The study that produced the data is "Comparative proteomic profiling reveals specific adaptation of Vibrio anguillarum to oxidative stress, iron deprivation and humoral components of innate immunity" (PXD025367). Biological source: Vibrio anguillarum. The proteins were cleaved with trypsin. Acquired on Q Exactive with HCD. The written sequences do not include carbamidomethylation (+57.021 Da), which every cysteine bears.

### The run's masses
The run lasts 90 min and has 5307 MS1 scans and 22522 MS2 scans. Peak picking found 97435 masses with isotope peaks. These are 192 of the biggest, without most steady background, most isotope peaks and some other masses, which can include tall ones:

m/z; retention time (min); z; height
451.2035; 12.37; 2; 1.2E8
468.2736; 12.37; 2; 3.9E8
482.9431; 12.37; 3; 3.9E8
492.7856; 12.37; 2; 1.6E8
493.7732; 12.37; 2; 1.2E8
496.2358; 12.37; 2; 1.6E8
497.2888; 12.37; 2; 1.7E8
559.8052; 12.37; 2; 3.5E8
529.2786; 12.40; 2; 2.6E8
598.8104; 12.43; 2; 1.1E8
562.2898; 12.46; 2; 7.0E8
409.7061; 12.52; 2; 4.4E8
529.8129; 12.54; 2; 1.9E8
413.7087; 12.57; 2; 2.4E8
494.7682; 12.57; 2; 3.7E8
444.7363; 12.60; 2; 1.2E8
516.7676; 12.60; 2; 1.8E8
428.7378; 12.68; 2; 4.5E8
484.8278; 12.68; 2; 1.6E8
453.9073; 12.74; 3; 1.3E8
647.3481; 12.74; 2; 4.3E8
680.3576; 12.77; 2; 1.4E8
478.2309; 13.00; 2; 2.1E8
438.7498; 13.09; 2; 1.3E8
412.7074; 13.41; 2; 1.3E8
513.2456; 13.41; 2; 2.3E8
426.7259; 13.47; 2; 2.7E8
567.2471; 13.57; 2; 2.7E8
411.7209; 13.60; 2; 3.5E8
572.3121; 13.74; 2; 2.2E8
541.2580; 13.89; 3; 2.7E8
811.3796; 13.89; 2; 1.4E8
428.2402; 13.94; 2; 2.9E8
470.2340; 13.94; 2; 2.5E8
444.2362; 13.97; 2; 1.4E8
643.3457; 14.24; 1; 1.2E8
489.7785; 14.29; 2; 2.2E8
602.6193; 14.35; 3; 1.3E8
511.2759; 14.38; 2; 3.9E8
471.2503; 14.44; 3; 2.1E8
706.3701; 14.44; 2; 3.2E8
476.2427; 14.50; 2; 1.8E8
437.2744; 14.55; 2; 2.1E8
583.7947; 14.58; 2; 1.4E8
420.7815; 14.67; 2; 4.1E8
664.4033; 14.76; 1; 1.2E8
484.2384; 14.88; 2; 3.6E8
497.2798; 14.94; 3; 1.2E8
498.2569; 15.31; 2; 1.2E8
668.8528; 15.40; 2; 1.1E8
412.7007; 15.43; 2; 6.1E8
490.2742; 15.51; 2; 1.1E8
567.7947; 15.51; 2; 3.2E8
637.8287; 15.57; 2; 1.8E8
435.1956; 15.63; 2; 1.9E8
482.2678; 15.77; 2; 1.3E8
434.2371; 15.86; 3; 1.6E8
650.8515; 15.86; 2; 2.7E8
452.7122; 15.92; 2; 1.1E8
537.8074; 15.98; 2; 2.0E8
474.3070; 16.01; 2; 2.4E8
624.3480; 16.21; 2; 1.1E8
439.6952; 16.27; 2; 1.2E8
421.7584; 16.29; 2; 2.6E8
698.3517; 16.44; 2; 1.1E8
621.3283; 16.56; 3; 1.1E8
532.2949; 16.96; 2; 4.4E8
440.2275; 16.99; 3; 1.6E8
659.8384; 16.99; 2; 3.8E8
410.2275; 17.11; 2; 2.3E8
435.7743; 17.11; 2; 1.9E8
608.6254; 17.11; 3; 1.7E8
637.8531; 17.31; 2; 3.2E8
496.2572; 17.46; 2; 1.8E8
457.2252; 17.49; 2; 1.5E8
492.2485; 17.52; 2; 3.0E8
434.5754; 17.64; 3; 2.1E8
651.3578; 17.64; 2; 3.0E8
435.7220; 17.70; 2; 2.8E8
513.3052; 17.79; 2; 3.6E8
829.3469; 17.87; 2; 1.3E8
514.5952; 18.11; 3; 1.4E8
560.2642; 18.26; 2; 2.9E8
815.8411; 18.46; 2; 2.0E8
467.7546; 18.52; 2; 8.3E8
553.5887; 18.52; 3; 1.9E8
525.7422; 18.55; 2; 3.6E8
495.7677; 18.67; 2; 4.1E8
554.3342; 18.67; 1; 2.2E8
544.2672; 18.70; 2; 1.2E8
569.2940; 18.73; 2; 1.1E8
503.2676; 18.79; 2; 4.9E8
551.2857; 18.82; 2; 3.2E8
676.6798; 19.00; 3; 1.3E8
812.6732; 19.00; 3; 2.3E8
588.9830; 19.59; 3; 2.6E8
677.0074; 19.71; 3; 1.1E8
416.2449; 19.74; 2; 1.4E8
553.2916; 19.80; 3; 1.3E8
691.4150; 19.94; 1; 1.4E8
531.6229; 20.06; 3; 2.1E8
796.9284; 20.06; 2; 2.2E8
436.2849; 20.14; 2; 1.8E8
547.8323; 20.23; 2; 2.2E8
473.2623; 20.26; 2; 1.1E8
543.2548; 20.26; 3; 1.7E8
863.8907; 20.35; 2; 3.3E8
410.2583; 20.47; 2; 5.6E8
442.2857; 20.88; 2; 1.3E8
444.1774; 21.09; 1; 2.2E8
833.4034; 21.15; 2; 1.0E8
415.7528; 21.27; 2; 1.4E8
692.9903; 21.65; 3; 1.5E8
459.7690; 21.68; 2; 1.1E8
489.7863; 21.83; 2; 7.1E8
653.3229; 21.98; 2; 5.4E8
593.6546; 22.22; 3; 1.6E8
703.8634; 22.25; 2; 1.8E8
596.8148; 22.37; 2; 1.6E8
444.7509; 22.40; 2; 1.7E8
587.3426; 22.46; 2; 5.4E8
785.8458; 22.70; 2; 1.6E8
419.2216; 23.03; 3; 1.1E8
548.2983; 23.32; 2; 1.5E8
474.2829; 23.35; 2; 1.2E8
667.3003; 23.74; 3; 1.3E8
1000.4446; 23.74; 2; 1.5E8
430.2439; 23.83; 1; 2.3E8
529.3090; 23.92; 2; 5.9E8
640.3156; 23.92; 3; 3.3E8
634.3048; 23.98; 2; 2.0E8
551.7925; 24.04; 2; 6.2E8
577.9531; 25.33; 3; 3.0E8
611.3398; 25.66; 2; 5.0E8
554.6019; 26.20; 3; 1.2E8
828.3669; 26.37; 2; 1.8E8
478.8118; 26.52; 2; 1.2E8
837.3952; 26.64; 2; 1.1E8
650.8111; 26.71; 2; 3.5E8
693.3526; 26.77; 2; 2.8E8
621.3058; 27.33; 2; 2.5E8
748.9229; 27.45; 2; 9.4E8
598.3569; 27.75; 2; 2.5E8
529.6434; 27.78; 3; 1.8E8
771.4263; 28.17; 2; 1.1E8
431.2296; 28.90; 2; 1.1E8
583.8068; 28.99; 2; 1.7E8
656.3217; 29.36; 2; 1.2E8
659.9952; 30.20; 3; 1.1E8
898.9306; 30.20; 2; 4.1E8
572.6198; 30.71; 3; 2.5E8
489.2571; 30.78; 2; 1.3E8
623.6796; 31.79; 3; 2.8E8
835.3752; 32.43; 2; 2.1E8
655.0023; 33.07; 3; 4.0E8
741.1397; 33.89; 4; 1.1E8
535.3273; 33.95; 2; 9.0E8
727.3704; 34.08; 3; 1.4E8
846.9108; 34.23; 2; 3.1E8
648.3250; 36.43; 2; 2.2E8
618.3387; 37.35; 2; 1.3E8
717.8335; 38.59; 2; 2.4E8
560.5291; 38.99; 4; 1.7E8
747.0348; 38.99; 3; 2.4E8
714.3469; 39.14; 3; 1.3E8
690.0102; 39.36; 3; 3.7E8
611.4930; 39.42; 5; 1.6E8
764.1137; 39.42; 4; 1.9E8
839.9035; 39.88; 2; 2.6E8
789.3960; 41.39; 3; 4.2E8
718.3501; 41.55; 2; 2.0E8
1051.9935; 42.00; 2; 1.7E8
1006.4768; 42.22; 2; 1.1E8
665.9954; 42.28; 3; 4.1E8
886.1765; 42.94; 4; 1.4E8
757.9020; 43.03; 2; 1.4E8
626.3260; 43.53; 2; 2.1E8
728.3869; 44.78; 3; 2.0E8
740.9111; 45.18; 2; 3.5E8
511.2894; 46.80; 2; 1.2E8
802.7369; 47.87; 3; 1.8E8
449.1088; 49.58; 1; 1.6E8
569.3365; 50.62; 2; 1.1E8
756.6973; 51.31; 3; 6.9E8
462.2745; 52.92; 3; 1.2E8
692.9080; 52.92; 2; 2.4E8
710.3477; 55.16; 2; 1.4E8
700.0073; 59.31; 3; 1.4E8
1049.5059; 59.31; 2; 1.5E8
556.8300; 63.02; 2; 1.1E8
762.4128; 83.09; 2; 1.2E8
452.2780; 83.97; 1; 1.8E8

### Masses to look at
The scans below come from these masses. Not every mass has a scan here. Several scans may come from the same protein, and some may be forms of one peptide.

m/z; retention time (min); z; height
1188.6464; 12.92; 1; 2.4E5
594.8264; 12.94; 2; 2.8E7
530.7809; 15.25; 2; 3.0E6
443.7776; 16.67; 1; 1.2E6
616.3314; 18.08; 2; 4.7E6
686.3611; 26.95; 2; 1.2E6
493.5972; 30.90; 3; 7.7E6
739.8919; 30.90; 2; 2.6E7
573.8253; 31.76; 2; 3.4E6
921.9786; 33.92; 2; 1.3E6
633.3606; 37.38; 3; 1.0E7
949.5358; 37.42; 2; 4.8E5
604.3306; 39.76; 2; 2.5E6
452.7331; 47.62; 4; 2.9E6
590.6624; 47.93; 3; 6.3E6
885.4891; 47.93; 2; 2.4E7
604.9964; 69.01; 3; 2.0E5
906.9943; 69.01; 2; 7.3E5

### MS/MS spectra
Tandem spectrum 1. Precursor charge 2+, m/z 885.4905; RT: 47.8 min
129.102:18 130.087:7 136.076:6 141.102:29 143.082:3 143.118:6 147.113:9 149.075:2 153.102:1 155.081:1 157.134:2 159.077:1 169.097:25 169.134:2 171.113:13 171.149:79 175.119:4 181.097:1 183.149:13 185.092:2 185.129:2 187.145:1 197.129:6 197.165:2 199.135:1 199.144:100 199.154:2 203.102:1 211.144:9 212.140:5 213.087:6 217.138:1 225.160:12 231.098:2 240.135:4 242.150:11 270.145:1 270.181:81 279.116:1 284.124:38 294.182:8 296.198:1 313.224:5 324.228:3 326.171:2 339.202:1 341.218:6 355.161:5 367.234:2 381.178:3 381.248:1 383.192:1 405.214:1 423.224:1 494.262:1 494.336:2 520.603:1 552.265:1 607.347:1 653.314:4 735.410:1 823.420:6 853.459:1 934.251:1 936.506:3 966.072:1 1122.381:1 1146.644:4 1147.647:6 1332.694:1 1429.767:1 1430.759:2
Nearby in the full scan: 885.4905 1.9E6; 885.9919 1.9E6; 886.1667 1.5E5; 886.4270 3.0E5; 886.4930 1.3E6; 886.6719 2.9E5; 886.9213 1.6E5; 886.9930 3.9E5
Leading candidate: VVAAPADPILGLTEEFK, 0.99
Source protein: Aminotransferase (EAY07_14790, A0A1Y0NT16)
Fragment matches: y1 = 147.11, y2 = 294.18, y3 = 423.22, y4 = 552.27, y5 = 653.31, y7 = 823.42, y8 = 936.51, y10 = 1146.64, y12 = 1332.69, y13 = 1429.77, b2 = 199.14, b3 = 270.18, b4 = 341.22, y1-H2O = 129.10, y1-NH3 = 130.09, y3-H2O = 405.21, a2 = 171.15, a4 = 313.22, internal-AP-CO = 141.10, internal-AA = 143.08, internal-VA-CO = 143.12, internal-AP = 169.10, internal-VA = 171.11, internal-PI-CO = 183.15, internal-DP-CO = 185.09, internal-TE-CO = 203.10, internal-PI = 211.14, internal-DP = 213.09, internal-TE = 231.10, internal-AAP = 240.14, internal-VAA = 242.15, internal-PAD = 284.12, internal-PIL = 324.23, internal-DPI = 326.17, internal-VAAP = 339.20, internal-APAD = 355.16, internal-PADP = 381.18, internal-PILG = 381.25, internal-PADPI = 494.26, internal-PILGL = 494.34, internal-PADPIL = 607.35, y10 M+1 = 1147.65, y13 M+1 = 1430.76

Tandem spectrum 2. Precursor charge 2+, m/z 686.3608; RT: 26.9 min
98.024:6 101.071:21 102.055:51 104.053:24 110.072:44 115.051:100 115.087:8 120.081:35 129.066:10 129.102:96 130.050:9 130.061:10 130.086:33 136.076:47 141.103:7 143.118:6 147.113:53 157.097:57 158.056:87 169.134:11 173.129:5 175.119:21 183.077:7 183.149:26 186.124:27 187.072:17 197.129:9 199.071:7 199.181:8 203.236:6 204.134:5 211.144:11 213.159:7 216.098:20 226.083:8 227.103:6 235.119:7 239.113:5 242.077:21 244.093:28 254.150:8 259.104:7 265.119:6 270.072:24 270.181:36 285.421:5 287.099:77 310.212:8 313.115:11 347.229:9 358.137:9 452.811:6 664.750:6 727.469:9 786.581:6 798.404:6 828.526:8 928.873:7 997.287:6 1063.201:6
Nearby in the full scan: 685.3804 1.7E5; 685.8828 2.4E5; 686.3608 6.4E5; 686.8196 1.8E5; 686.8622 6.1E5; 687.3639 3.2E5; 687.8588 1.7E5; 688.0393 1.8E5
Leading candidate: (+43.01)-NEAGETPVLATVK, 0.85
Source protein: Aminotransferase (EAY07_14790, A0A1Y0NT16)
Fragment matches: y1 = 147.11, y3 = 347.23, y7 = 727.47, y8 = 828.53, b1 = 158.06, b2 = 287.10, b3 = 358.14, y1-H2O = 129.10, y1-NH3 = 130.09, b2-NH3 = 270.07, a1 = 130.06, a2 = 259.10, internal-PVL = 310.21, imm(E) = 102.06

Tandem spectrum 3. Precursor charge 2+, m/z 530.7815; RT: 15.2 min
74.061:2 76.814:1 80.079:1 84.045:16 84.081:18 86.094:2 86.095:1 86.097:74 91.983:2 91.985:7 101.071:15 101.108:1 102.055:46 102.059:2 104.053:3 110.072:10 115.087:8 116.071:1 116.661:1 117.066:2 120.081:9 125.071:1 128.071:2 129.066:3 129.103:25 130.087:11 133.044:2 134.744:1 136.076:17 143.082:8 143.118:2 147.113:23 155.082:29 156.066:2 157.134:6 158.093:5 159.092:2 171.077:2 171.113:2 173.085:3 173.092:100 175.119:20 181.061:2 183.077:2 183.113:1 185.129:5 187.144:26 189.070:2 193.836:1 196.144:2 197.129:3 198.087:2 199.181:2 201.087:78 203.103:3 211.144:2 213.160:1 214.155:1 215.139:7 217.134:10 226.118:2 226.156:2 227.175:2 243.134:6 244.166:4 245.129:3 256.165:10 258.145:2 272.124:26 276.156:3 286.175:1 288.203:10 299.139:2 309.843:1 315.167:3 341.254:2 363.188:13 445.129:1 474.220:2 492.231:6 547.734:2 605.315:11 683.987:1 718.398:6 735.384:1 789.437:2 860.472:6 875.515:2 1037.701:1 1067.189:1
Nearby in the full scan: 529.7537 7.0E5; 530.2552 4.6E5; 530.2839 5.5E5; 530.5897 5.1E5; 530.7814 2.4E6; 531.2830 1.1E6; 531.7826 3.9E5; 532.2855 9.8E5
Leading candidate: AEAALLESEK, 0.99
Source protein: Aminotransferase (EAY07_14790, A0A1Y0NT16)
Fragment matches: y1 = 147.11, y2 = 276.16, y3 = 363.19, y4 = 492.23, y5 = 605.32, y6 = 718.40, y7 = 789.44, y8 = 860.47, b2 = 201.09, b3 = 272.12, y1-H2O = 129.10, y1-NH3 = 130.09, y2-H2O = 258.15, y4-H2O = 474.22, b2-H2O = 183.08, a2 = 173.09, internal-AA-CO = 115.09, internal-AA = 143.08, internal-AL-CO = 157.13, internal-AL = 185.13, internal-LL-CO = 199.18, internal-LE-CO = 215.14, internal-LL = 227.18, internal-LE = 243.13, internal-AAL = 256.17, imm(E-H2O) = 84.05, imm(K-NH3) = 84.08, imm(L/I) = 86.10, imm(K) = 101.11, imm(E) = 102.06

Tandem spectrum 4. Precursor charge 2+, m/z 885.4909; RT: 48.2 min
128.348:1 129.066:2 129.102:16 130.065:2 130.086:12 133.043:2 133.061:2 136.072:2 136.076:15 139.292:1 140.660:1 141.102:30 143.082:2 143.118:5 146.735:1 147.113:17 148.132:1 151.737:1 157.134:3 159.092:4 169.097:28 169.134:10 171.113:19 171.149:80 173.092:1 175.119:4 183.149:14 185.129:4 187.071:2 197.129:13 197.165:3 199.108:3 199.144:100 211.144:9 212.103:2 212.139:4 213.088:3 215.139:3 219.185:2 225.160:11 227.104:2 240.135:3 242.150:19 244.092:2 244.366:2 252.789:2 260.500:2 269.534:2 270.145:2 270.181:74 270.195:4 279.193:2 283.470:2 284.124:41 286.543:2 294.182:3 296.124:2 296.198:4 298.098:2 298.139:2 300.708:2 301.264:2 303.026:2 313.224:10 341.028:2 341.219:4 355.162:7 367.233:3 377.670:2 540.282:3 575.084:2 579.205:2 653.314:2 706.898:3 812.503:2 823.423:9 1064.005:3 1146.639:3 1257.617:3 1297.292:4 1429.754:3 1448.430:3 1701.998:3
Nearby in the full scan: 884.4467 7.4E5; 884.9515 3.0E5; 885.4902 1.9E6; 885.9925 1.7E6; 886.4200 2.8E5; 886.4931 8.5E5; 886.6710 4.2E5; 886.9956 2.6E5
The same precursor as scan 1 and at about the same time. Recurring here: that scan's b3, b4, y1, y2, y5, y7, y10 and y13.
Leading candidate: VVAAPADPILGLTEEFK, 0.99
Source protein: Aminotransferase (EAY07_14790, A0A1Y0NT16)
Fragment matches: y1 = 147.11, y2 = 294.18, y5 = 653.31, y7 = 823.42, y10 = 1146.64, y13 = 1429.75, b2 = 199.14, b3 = 270.18, b4 = 341.22, y1-H2O = 129.10, y1-NH3 = 130.09, a2 = 171.15, a4 = 313.22, internal-AP-CO = 141.10, internal-AA = 143.08, internal-VA-CO = 143.12, internal-AP = 169.10, internal-VA = 171.11, internal-PI-CO = 183.15, internal-AD = 187.07, internal-LT-H2O = 197.13, internal-PI = 211.14, internal-DP = 213.09, internal-LT = 215.14, internal-AAP = 240.14, internal-VAA = 242.15, internal-PAD = 284.12, internal-APAD = 355.16

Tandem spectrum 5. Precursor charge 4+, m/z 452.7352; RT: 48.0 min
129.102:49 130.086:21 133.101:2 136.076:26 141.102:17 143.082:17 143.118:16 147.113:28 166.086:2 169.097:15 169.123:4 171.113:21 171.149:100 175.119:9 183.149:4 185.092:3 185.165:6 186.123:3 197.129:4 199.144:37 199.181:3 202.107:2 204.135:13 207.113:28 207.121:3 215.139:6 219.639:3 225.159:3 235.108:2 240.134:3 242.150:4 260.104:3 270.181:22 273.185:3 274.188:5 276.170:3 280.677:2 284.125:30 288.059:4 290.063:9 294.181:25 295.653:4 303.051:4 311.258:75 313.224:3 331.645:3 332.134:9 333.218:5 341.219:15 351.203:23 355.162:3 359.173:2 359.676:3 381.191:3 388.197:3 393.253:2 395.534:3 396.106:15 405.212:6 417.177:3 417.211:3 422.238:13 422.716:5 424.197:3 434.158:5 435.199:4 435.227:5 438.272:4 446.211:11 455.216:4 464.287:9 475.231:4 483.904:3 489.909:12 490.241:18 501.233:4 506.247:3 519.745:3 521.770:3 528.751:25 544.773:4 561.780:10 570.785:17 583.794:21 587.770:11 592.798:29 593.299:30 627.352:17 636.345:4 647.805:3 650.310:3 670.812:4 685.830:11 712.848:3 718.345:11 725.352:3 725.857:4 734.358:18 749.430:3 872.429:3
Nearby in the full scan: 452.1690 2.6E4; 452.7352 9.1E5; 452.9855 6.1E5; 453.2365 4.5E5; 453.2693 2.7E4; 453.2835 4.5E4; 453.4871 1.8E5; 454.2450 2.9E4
Against scan 4, the neutral mass is about 37.94 Da heavier. The peaks in common include scan 4's b2, b3, b4, y1 and y2.
Leading candidate: VVAAPADPILGLTEEFK and a calcium ion in place of two protons (+37.947 Da), position not fixed by the fragments, 0.90
Source protein: Aminotransferase (EAY07_14790, A0A1Y0NT16)
Fragment matches: y1 = 147.11, y2 = 294.18, y11^2 = 650.31, y12^2 = 685.83, y13^2 = 734.36, b2 = 199.14, b3 = 270.18, b4 = 341.22, b5 = 438.27, y1-H2O = 129.10, y1-NH3 = 130.09, y2-H2O = 276.17, y3-H2O = 405.21, y13-H2O^2 = 725.35, a2 = 171.15, a4 = 313.22, internal-AAP = 240.13, internal-VAA = 242.15, y13-H2O^2 M+1 = 725.86

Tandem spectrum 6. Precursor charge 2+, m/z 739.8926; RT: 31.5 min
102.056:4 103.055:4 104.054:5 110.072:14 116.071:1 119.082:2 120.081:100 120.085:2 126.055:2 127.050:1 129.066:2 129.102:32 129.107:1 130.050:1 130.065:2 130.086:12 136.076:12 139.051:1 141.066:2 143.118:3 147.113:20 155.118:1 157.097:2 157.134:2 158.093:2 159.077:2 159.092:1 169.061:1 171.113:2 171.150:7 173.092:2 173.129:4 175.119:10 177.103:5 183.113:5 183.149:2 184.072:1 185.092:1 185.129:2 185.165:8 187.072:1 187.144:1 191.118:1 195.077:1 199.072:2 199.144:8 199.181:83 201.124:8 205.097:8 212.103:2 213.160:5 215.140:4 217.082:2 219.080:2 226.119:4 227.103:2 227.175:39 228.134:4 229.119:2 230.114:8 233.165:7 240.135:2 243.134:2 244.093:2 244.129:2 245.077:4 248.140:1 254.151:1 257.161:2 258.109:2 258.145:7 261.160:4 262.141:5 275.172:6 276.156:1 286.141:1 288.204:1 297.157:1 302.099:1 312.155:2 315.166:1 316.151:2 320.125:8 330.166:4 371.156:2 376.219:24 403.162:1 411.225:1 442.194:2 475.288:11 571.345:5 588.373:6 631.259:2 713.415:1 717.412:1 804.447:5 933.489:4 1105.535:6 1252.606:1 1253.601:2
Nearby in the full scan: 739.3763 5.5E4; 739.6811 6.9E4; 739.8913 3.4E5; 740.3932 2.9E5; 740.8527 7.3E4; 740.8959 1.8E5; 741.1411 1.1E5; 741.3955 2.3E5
Leading candidate: LLFGDESEIVTQK, 0.99
Source protein: Aminotransferase (EAY07_14790, A0A1Y0NT16)
Fragment matches: y1 = 147.11, y2 = 275.17, y3 = 376.22, y4 = 475.29, y5 = 588.37, y6 = 717.41, y7 = 804.45, y8 = 933.49, y10 = 1105.54, y11 = 1252.61, b2 = 227.18, y1-H2O = 129.10, y1-NH3 = 130.09, y2-H2O = 257.16, y2-NH3 = 258.15, y5-NH3 = 571.35, a2 = 199.18, internal-VT-CO = 173.13, internal-FG-CO = 177.10, internal-VT-H2O = 183.11, internal-IV-CO = 185.17, internal-ES-H2O = 199.07, internal-VT = 201.12, internal-FG = 205.10, internal-TQ-H2O = 212.10, internal-IV = 213.16, internal-EI-CO = 215.14, internal-ES = 217.08, internal-TQ = 230.11, internal-LF-CO = 233.17, internal-EI = 243.13, internal-DE = 245.08, internal-LF = 261.16, internal-GDE = 302.10, internal-SEI-H2O = 312.16, internal-FGD = 320.13, internal-SEI = 330.17, imm(E) = 102.06, imm(F) = 120.08, y11 M+1 = 1253.60

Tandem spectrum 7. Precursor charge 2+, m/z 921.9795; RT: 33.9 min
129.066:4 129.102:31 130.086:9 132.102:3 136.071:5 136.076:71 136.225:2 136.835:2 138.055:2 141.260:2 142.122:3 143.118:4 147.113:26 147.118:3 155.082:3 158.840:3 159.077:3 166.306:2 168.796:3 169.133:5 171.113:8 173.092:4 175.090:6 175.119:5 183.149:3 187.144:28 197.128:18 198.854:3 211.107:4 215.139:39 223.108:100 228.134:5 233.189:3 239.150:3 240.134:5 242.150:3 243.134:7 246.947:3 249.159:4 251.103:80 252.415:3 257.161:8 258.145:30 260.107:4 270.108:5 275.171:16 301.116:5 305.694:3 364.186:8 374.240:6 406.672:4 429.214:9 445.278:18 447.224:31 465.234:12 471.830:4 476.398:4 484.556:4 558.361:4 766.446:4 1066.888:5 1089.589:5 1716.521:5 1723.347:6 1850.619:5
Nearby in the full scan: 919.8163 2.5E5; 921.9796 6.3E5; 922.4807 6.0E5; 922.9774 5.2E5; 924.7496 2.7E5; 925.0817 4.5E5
Leading candidate: SYLTIEGTAEYGLAVQK, 0.99
Source protein: Aminotransferase (EAY07_14790, A0A1Y0NT16)
Fragment matches: y1 = 147.11, y2 = 275.17, y3 = 374.24, y4 = 445.28, y5 = 558.36, b2 = 251.10, b3 = 364.19, b4 = 465.23, y1-H2O = 129.10, y1-NH3 = 130.09, y2-H2O = 257.16, y2-NH3 = 258.15, b4-H2O = 447.22, a2 = 223.11, internal-GL-CO = 143.12, internal-TA-H2O = 155.08, internal-GT = 159.08, internal-GL = 171.11, internal-TA = 173.09, internal-LT-CO = 187.14, internal-LT-H2O = 197.13, internal-LT = 215.14, internal-VQ = 228.13, internal-GLA = 242.15, internal-IE = 243.13, imm(Y) = 136.08

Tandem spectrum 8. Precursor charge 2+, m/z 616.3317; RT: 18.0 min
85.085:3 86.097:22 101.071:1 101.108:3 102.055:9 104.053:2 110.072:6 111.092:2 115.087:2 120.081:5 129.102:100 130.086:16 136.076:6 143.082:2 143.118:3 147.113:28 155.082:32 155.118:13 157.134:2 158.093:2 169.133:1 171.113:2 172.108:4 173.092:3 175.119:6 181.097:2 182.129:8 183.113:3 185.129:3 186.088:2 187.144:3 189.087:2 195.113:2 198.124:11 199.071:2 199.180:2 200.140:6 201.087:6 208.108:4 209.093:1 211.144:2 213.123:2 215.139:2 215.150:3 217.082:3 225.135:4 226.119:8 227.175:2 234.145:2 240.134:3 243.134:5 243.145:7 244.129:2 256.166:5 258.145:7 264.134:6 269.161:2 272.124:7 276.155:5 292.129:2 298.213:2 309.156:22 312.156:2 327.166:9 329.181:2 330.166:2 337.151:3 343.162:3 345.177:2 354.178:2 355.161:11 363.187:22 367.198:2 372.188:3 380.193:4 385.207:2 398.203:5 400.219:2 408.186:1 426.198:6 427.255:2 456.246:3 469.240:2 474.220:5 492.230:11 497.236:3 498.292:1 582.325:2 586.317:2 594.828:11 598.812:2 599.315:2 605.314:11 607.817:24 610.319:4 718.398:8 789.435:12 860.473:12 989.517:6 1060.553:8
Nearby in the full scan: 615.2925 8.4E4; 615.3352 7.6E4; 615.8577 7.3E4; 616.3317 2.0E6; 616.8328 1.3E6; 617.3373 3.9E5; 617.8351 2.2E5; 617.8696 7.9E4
Against scan 3, the neutral mass is about 171.10 Da heavier. Recurring here: that scan's y1, y2, y3, y4, y5, y6, y7 and y8. Moved by the same mass: that scan's b2 to 372.19 (b3 here).
Leading candidate: (+43.01)-KAEAALLESEK, 0.90
Source protein: Aminotransferase (EAY07_14790, A0A1Y0NT16)
Fragment matches: y1 = 147.11, y2 = 276.16, y3 = 363.19, y4 = 492.23, y5 = 605.31, y6 = 718.40, y7 = 789.44, y8 = 860.47, y9 = 989.52, y10 = 1060.55, b1 = 172.11, b2 = 243.15, b3 = 372.19, y1-H2O = 129.10, y1-NH3 = 130.09, y2-H2O = 258.15, y3-H2O = 345.18, y4-H2O = 474.22, b2-H2O = 225.14, b2-NH3 = 226.12, b3-H2O = 354.18, b3-NH3 = 355.16, b4-NH3 = 426.20, b5-NH3 = 497.24, b6-NH3 = 610.32, a2 = 215.15, p-NH3^2 = 607.82, internal-AAL = 256.17, internal-AEA = 272.12, internal-ALL = 298.21, internal-LES-H2O = 312.16, internal-LES = 330.17, internal-AEAA = 343.16, internal-EAAL = 385.21, internal-ALLE = 427.26, imm(L/I) = 86.10, imm(K) = 101.11, imm(E) = 102.06

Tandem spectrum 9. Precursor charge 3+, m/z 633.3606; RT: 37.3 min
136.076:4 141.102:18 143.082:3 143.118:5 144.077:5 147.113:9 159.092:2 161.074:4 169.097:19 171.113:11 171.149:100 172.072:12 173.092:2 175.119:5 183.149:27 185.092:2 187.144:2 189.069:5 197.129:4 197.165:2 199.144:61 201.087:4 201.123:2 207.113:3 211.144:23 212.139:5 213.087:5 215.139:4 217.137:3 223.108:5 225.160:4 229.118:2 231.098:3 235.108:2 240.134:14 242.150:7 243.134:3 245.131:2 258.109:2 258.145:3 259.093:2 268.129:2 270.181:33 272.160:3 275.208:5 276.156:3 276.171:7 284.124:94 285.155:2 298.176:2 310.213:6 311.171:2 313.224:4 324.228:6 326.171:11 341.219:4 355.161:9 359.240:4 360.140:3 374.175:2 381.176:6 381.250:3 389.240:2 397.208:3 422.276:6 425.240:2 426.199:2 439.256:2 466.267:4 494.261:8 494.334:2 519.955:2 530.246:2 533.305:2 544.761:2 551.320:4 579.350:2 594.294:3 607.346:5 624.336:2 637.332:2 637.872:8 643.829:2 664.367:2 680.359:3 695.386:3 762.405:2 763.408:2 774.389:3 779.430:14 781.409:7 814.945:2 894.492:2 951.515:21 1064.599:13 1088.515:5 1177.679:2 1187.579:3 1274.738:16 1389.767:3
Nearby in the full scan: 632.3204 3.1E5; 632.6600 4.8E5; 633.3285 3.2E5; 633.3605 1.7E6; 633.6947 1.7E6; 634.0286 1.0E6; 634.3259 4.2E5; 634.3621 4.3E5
Relative to scan 4, this peptide measures about 128.09 Da heavier. Shared peaks include scan 4's b2, b3, b4 and y1. Shifted by that mass: scan 4's y2 to 422.28 (y3 here), y5 to 781.41 (y6 here), y7 to 951.52 (y8 here), y10 to 1274.74 (y11 here).
Leading candidate: VVAAPADPILGLTEEFKK, 0.99
Source protein: Aminotransferase (EAY07_14790, A0A1Y0NT16)
Fragment matches: y1 = 147.11, y2 = 275.21, y3 = 422.28, y4 = 551.32, y5 = 680.36, y6 = 781.41, y7 = 894.49, y8 = 951.52, y9 = 1064.60, y10 = 1177.68, y11 = 1274.74, y11^2 = 637.87, y12 = 1389.77, y12^2 = 695.39, y14^2 = 779.43, y15^2 = 814.95, b2 = 199.14, b3 = 270.18, b4 = 341.22, b7 = 624.34, y4-H2O = 533.31, a2 = 171.15, a4 = 313.22, internal-AP-CO = 141.10, internal-AA = 143.08, internal-VA-CO = 143.12, internal-AP = 169.10, internal-VA = 171.11, internal-PI-CO = 183.15, internal-DP-CO = 185.09, internal-LT-CO = 187.14, internal-LT-H2O = 197.13, internal-PI = 211.14, internal-DP = 213.09, internal-LT = 215.14, internal-TE = 231.10, internal-AAP = 240.13, internal-VAA = 242.15, internal-EE = 259.09, internal-GLT = 272.16, internal-FK = 276.17, internal-PAD = 284.12, internal-AAPA = 311.17, internal-PIL = 324.23, internal-DPI = 326.17, internal-APAD = 355.16, internal-TEE = 360.14, internal-PADP = 381.18, internal-PILG = 381.25, internal-ADPI = 397.21, internal-DPIL = 439.26, internal-PADPI = 494.26, internal-PILGL = 494.33, internal-PADPIL = 607.35

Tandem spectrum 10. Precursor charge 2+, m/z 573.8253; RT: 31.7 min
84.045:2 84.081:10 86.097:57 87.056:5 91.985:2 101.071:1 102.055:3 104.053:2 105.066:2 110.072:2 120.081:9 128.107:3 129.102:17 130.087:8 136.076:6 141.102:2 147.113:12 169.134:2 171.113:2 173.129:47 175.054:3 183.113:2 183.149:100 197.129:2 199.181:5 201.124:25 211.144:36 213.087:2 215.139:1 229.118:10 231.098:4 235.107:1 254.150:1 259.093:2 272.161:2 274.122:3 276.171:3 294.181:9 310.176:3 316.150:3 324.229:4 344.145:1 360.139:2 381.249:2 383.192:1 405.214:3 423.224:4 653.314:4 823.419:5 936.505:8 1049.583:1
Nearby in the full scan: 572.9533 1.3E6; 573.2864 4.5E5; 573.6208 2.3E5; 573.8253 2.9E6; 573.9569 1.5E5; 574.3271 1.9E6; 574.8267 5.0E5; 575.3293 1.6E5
Compared with scan 1, the neutral mass is about 623.33 Da lighter. Recurring here: that scan's y1, y2, y3, y5, y7 and y8.
Leading candidate: PILGLTEEFK, 0.99
Source protein: Aminotransferase (EAY07_14790, A0A1Y0NT16)
Fragment matches: y1 = 147.11, y2 = 294.18, y3 = 423.22, y5 = 653.31, y7 = 823.42, y8 = 936.51, y9 = 1049.58, b2 = 211.14, b3 = 324.23, b4 = 381.25, y1-H2O = 129.10, y1-NH3 = 130.09, y2-H2O = 276.17, y3-H2O = 405.21, a2 = 183.15, internal-LG = 171.11, internal-LT-H2O = 197.13, internal-TE-H2O = 213.09, internal-LT = 215.14, internal-TE = 231.10, internal-GLT-H2O = 254.15, internal-EE = 259.09, internal-GLT = 272.16, internal-TEE = 360.14, imm(E-H2O) = 84.05, imm(K-NH3) = 84.08, imm(L/I) = 86.10, imm(E) = 102.06, imm(F) = 120.08

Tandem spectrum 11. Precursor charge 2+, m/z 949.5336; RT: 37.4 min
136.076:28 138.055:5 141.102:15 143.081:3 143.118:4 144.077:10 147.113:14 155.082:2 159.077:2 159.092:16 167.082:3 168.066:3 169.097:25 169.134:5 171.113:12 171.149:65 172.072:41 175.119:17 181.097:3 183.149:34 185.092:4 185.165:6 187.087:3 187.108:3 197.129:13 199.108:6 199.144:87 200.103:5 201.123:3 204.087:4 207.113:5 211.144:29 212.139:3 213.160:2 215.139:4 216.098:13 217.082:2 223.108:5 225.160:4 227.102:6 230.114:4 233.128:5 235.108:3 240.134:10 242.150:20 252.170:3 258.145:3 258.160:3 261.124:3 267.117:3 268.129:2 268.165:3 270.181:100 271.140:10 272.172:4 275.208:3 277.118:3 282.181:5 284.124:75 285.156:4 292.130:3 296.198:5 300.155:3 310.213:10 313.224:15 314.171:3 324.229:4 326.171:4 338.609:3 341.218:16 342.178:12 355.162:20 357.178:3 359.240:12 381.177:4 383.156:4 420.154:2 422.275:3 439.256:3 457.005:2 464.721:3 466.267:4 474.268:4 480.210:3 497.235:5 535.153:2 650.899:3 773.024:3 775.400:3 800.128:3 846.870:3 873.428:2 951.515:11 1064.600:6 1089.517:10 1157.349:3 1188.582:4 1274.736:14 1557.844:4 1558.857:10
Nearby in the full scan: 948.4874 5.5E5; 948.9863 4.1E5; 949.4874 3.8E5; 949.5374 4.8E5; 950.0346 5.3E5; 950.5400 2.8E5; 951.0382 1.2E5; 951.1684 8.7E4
Same neutral mass as scan 9, in a different charge state and at about the same time. The peaks in common include scan 9's b3, b4, y1, y2, y3, y8, y9 and y11.
Leading candidate: VVAAPADPILGLTEEFKK, 0.99
Source protein: Aminotransferase (EAY07_14790, A0A1Y0NT16)
Fragment matches: y1 = 147.11, y2 = 275.21, y3 = 422.28, y8 = 951.52, y9 = 1064.60, y11 = 1274.74, y14 = 1557.84, b2 = 199.14, b3 = 270.18, b4 = 341.22, b3-H2O = 252.17, a2 = 171.15, a4 = 313.22, internal-AAP = 240.13, internal-VAA = 242.15, internal-PAD = 284.12, internal-PIL = 324.23, internal-DPI = 326.17, internal-APAD = 355.16, internal-PADP = 381.18, internal-DPIL = 439.26

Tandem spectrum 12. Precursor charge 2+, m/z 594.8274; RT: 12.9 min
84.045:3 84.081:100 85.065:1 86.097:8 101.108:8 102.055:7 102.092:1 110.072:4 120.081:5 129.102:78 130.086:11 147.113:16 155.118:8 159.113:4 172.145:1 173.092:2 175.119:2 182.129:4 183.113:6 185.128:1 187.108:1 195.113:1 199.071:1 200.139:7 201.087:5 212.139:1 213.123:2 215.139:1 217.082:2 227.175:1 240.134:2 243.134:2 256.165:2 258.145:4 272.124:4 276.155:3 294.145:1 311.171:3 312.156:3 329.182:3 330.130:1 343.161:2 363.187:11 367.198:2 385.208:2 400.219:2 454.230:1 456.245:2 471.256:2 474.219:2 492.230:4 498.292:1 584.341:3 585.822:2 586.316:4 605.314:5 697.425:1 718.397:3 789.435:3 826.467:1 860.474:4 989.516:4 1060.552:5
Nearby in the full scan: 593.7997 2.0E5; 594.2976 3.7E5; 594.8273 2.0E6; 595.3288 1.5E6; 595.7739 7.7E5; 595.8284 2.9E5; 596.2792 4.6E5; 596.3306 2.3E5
Relative to scan 8, the neutral mass is about 43.01 Da lighter. The peaks in common include scan 8's y3, y4, y5, y6, y7, y8, y9 and y10. Shifted by that mass: scan 8's b2 to 200.14, b3 to 329.18.
Leading candidate: KAEAALLESEK, 0.99
Source protein: Aminotransferase (EAY07_14790, A0A1Y0NT16)
Fragment matches: y1 = 147.11, y2 = 276.16, y3 = 363.19, y4 = 492.23, y5 = 605.31, y6 = 718.40, y7 = 789.44, y8 = 860.47, y9 = 989.52, y10 = 1060.55, b2 = 200.14, b3 = 329.18, b4 = 400.22, b5 = 471.26, b6 = 584.34, b7 = 697.43, b8 = 826.47, y1-H2O = 129.10, y1-NH3 = 130.09, y2-H2O = 258.15, y4-H2O = 474.22, b2-H2O = 182.13, b2-NH3 = 183.11, b3-H2O = 311.17, b3-NH3 = 312.16, b5-NH3 = 454.23, a1 = 101.11, a2 = 172.15, p-H2O^2 = 585.82, p-NH3^2 = 586.32, internal-AAL = 256.17, internal-AEA = 272.12, internal-AEAA = 343.16, internal-EAAL = 385.21, imm(E-H2O) = 84.05, imm(K-NH3) = 84.08, imm(L/I) = 86.10, imm(E) = 102.06

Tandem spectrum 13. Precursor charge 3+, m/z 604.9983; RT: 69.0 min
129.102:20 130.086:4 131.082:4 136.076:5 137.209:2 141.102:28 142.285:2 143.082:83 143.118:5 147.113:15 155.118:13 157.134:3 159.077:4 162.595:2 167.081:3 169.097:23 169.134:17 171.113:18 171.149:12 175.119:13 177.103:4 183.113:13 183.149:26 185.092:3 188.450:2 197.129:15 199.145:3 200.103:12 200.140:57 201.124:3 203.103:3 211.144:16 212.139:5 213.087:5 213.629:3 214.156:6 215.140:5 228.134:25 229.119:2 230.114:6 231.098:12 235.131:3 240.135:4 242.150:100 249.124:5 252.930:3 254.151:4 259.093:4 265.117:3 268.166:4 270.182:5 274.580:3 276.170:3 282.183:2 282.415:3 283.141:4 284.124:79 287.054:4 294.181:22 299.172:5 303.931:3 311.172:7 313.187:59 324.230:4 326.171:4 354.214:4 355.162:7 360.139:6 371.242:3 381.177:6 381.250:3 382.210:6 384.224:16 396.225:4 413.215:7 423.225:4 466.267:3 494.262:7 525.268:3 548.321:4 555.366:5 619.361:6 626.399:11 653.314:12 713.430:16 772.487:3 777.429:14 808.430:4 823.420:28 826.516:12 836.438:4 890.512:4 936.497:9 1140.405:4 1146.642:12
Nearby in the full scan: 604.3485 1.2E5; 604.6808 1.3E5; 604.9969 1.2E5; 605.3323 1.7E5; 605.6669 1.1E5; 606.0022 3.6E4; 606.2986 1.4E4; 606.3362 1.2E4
Against scan 4, this peptide measures about 43.01 Da heavier. Shared peaks include that scan's y1, y2, y5, y7 and y10. Shifted by that mass: that scan's b2 to 242.15, b3 to 313.19, b4 to 384.22.
Leading candidate: (+43.01)-VVAAPADPILGLTEEFK, 0.90
Source protein: Aminotransferase (EAY07_14790, A0A1Y0NT16)
Fragment matches: y1 = 147.11, y2 = 294.18, y3 = 423.23, y5 = 653.31, y7 = 823.42, y8 = 936.50, y10 = 1146.64, b1 = 143.08, b2 = 242.15, b3 = 313.19, b4 = 384.22, y1-H2O = 129.10, y1-NH3 = 130.09, y2-H2O = 276.17, a2 = 214.16, internal-AAP = 240.14, internal-PAD = 284.12, internal-AAPA = 311.17, internal-PIL = 324.23, internal-DPI = 326.17, internal-APAD = 355.16, internal-TEE = 360.14, internal-PADP = 381.18, internal-PILG = 381.25, internal-PADPI = 494.26

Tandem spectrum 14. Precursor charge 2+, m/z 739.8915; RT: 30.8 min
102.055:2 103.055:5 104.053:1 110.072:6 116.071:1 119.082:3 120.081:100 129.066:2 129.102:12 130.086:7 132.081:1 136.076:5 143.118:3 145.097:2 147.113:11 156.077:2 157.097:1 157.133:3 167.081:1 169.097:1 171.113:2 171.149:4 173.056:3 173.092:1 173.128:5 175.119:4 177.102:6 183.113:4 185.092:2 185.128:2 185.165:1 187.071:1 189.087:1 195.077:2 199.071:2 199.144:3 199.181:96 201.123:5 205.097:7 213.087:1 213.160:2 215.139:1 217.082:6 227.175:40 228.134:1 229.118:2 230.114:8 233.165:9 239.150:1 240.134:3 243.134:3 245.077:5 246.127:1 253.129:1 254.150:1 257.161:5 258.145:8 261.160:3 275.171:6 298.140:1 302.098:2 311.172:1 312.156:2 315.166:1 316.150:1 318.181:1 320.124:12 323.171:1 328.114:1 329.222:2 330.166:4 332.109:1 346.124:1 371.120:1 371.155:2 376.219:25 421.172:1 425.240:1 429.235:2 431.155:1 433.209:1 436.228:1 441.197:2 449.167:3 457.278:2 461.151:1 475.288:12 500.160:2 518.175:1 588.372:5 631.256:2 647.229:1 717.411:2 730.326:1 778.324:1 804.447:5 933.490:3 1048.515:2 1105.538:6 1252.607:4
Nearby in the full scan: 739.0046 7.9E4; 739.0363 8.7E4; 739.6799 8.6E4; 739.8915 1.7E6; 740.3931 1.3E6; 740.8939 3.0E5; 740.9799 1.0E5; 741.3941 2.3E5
The same precursor as scan 6. Recurring here: scan 6's y3, y4, y5, y6, y7, y8, y10 and y11.
Leading candidate: LLFGDESEIVTQK, 0.99
Source protein: Aminotransferase (EAY07_14790, A0A1Y0NT16)
Fragment matches: y1 = 147.11, y2 = 275.17, y3 = 376.22, y4 = 475.29, y5 = 588.37, y6 = 717.41, y7 = 804.45, y8 = 933.49, y9 = 1048.52, y10 = 1105.54, y11 = 1252.61, b2 = 227.18, y1-H2O = 129.10, y1-NH3 = 130.09, y2-H2O = 257.16, y2-NH3 = 258.15, y4-H2O = 457.28, a2 = 199.18, internal-GD = 173.06, internal-VT-CO = 173.13, internal-FG-CO = 177.10, internal-VT-H2O = 183.11, internal-IV-CO = 185.17, internal-ES-CO = 189.09, internal-ES-H2O = 199.07, internal-VT = 201.12, internal-FG = 205.10, internal-IV = 213.16, internal-EI-CO = 215.14, internal-ES = 217.08, internal-TQ = 230.11, internal-LF-CO = 233.17, internal-EI = 243.13, internal-DE = 245.08, internal-LF = 261.16, internal-GDE = 302.10, internal-SEI-H2O = 312.16, internal-LFG = 318.18, internal-FGD = 320.12, internal-ESE-H2O = 328.11, internal-SEI = 330.17, internal-DES = 332.11, internal-ESE = 346.12, internal-SEIV = 429.24, internal-LFGD = 433.21, internal-FGDE = 449.17, internal-DESE = 461.15, imm(E) = 102.06, imm(F) = 120.08

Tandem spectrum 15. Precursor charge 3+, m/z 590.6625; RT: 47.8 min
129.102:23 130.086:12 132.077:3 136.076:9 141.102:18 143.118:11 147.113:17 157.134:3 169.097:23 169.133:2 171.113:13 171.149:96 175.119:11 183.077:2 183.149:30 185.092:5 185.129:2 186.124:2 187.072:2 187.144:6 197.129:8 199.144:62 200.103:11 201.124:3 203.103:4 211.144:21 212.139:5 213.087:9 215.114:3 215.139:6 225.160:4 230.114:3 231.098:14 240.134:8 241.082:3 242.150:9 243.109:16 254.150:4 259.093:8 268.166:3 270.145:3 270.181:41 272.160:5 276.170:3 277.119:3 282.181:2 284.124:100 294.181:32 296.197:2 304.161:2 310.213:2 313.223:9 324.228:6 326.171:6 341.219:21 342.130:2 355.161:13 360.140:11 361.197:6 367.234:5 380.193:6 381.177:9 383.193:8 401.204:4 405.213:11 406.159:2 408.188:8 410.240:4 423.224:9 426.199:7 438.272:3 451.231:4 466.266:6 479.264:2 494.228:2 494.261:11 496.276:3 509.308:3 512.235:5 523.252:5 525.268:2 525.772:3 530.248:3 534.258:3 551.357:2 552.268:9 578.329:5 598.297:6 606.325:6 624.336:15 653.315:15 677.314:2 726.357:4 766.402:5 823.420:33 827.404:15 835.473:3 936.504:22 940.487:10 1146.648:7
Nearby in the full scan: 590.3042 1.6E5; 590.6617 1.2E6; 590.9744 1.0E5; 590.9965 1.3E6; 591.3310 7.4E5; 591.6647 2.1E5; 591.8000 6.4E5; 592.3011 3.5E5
Same neutral mass as scan 1, at another charge and at about the same time. The peaks in common include scan 1's y1, y2, y3, y4, y5, y7, y8 and y10.
Leading candidate: VVAAPADPILGLTEEFK, 0.99
Source protein: Aminotransferase (EAY07_14790, A0A1Y0NT16)
Fragment matches: y1 = 147.11, y2 = 294.18, y3 = 423.22, y4 = 552.27, y5 = 653.32, y6 = 766.40, y7 = 823.42, y8 = 936.50, y10 = 1146.65, b2 = 199.14, b3 = 270.18, b4 = 341.22, b5 = 438.27, b6 = 509.31, b7 = 624.34, y1-H2O = 129.10, y1-NH3 = 130.09, y2-H2O = 276.17, y3-H2O = 405.21, y4-H2O = 534.26, b7-H2O = 606.33, a2 = 171.15, a4 = 313.22, internal-AP-CO = 141.10, internal-VA-CO = 143.12, internal-AP = 169.10, internal-VA = 171.11, internal-PI-CO = 183.15, internal-DP-CO = 185.09, internal-AD = 187.07, internal-LT-CO = 187.14, internal-LT-H2O = 197.13, internal-TE-CO = 203.10, internal-PI = 211.14, internal-DP = 213.09, internal-LT = 215.14, internal-TE = 231.10, internal-AAP = 240.13, internal-EE-H2O = 241.08, internal-VAA = 242.15, internal-GLT-H2O = 254.15, internal-EE = 259.09, internal-GLT = 272.16, internal-EF = 277.12, internal-PAD = 284.12, internal-PIL = 324.23, internal-DPI = 326.17, internal-TEE-H2O = 342.13, internal-APAD = 355.16, internal-TEE = 360.14, internal-PADP = 381.18, internal-GLTE = 401.20, internal-EEF = 406.16, internal-PADPI = 494.26

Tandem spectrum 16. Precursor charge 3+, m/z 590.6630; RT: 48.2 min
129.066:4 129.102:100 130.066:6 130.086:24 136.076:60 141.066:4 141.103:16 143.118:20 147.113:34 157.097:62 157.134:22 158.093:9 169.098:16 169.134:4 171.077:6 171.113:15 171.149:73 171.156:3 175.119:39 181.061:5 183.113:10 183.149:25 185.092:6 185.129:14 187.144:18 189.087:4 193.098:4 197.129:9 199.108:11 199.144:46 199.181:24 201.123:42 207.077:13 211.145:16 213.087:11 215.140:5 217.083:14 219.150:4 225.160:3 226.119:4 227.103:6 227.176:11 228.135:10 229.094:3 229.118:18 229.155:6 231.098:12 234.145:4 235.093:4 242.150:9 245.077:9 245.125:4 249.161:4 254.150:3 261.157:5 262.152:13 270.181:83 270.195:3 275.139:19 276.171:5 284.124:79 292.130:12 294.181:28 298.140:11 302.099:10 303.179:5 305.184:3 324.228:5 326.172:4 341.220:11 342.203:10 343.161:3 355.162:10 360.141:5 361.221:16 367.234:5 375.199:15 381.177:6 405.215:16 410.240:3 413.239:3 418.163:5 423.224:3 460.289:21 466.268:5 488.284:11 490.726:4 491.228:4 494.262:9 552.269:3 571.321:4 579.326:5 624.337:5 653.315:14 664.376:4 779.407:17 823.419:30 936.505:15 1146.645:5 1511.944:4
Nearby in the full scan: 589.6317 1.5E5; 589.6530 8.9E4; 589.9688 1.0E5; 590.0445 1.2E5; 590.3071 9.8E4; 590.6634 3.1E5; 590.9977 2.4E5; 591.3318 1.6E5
The same neutral mass as scan 4, in a different charge state and at about the same time. The peaks in common include scan 4's b2, b3, b4, y1, y2, y5, y7 and y10.
Leading candidate: VVAAPADPILGLTEEFK, 0.99
Source protein: Aminotransferase (EAY07_14790, A0A1Y0NT16)
Fragment matches: y1 = 147.11, y2 = 294.18, y3 = 423.22, y4 = 552.27, y5 = 653.32, y7 = 823.42, y8 = 936.51, y10 = 1146.65, b2 = 199.14, b3 = 270.18, b4 = 341.22, b7 = 624.34, y1-H2O = 129.10, y1-NH3 = 130.09, y2-H2O = 276.17, y3-H2O = 405.22, a2 = 171.15, internal-VAA = 242.15, internal-PAD = 284.12, internal-PIL = 324.23, internal-DPI = 326.17, internal-APAD = 355.16, internal-TEE = 360.14, internal-PADP = 381.18, internal-PADPI = 494.26

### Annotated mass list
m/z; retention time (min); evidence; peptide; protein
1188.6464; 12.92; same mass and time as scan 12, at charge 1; KAEAALLESEK; Aminotransferase (A0A1Y0NT16)
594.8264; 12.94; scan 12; KAEAALLESEK; Aminotransferase (A0A1Y0NT16)
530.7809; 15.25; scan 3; AEAALLESEK; Aminotransferase (A0A1Y0NT16)
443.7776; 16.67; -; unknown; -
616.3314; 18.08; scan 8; (+43.01)-KAEAALLESEK; Aminotransferase (A0A1Y0NT16)
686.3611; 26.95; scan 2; (+43.01)-NEAGETPVLATVK; Aminotransferase (A0A1Y0NT16)
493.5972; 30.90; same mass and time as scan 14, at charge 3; LLFGDESEIVTQK; Aminotransferase (A0A1Y0NT16)
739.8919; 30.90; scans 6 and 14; LLFGDESEIVTQK; Aminotransferase (A0A1Y0NT16)
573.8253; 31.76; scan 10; PILGLTEEFK; Aminotransferase (A0A1Y0NT16)
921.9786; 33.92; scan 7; SYLTIEGTAEYGLAVQK; Aminotransferase (A0A1Y0NT16)
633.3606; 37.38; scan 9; VVAAPADPILGLTEEFKK; Aminotransferase (A0A1Y0NT16)
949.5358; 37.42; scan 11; VVAAPADPILGLTEEFKK; Aminotransferase (A0A1Y0NT16)
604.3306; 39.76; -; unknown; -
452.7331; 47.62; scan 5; VVAAPADPILGLTEEFK with a calcium ion in place of two protons (+37.947 Da) (unlocalised); Aminotransferase (A0A1Y0NT16)
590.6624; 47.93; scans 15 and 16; VVAAPADPILGLTEEFK; Aminotransferase (A0A1Y0NT16)
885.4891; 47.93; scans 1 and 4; VVAAPADPILGLTEEFK; Aminotransferase (A0A1Y0NT16)
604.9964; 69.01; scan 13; (+43.01)-VVAAPADPILGLTEEFK; Aminotransferase (A0A1Y0NT16)
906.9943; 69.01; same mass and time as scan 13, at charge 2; (+43.01)-VVAAPADPILGLTEEFK; Aminotransferase (A0A1Y0NT16)

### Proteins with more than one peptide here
- Scans 1, 2, 3, 4, 5, 6, 7, 8, 9, 10, 11, 12, 13, 14, 15 and 16: 8 peptides of Aminotransferase (EAY07_14790, A0A1Y0NT16). These scans cover residues 5-22, 38-61 and 64-93 of its 396 residues.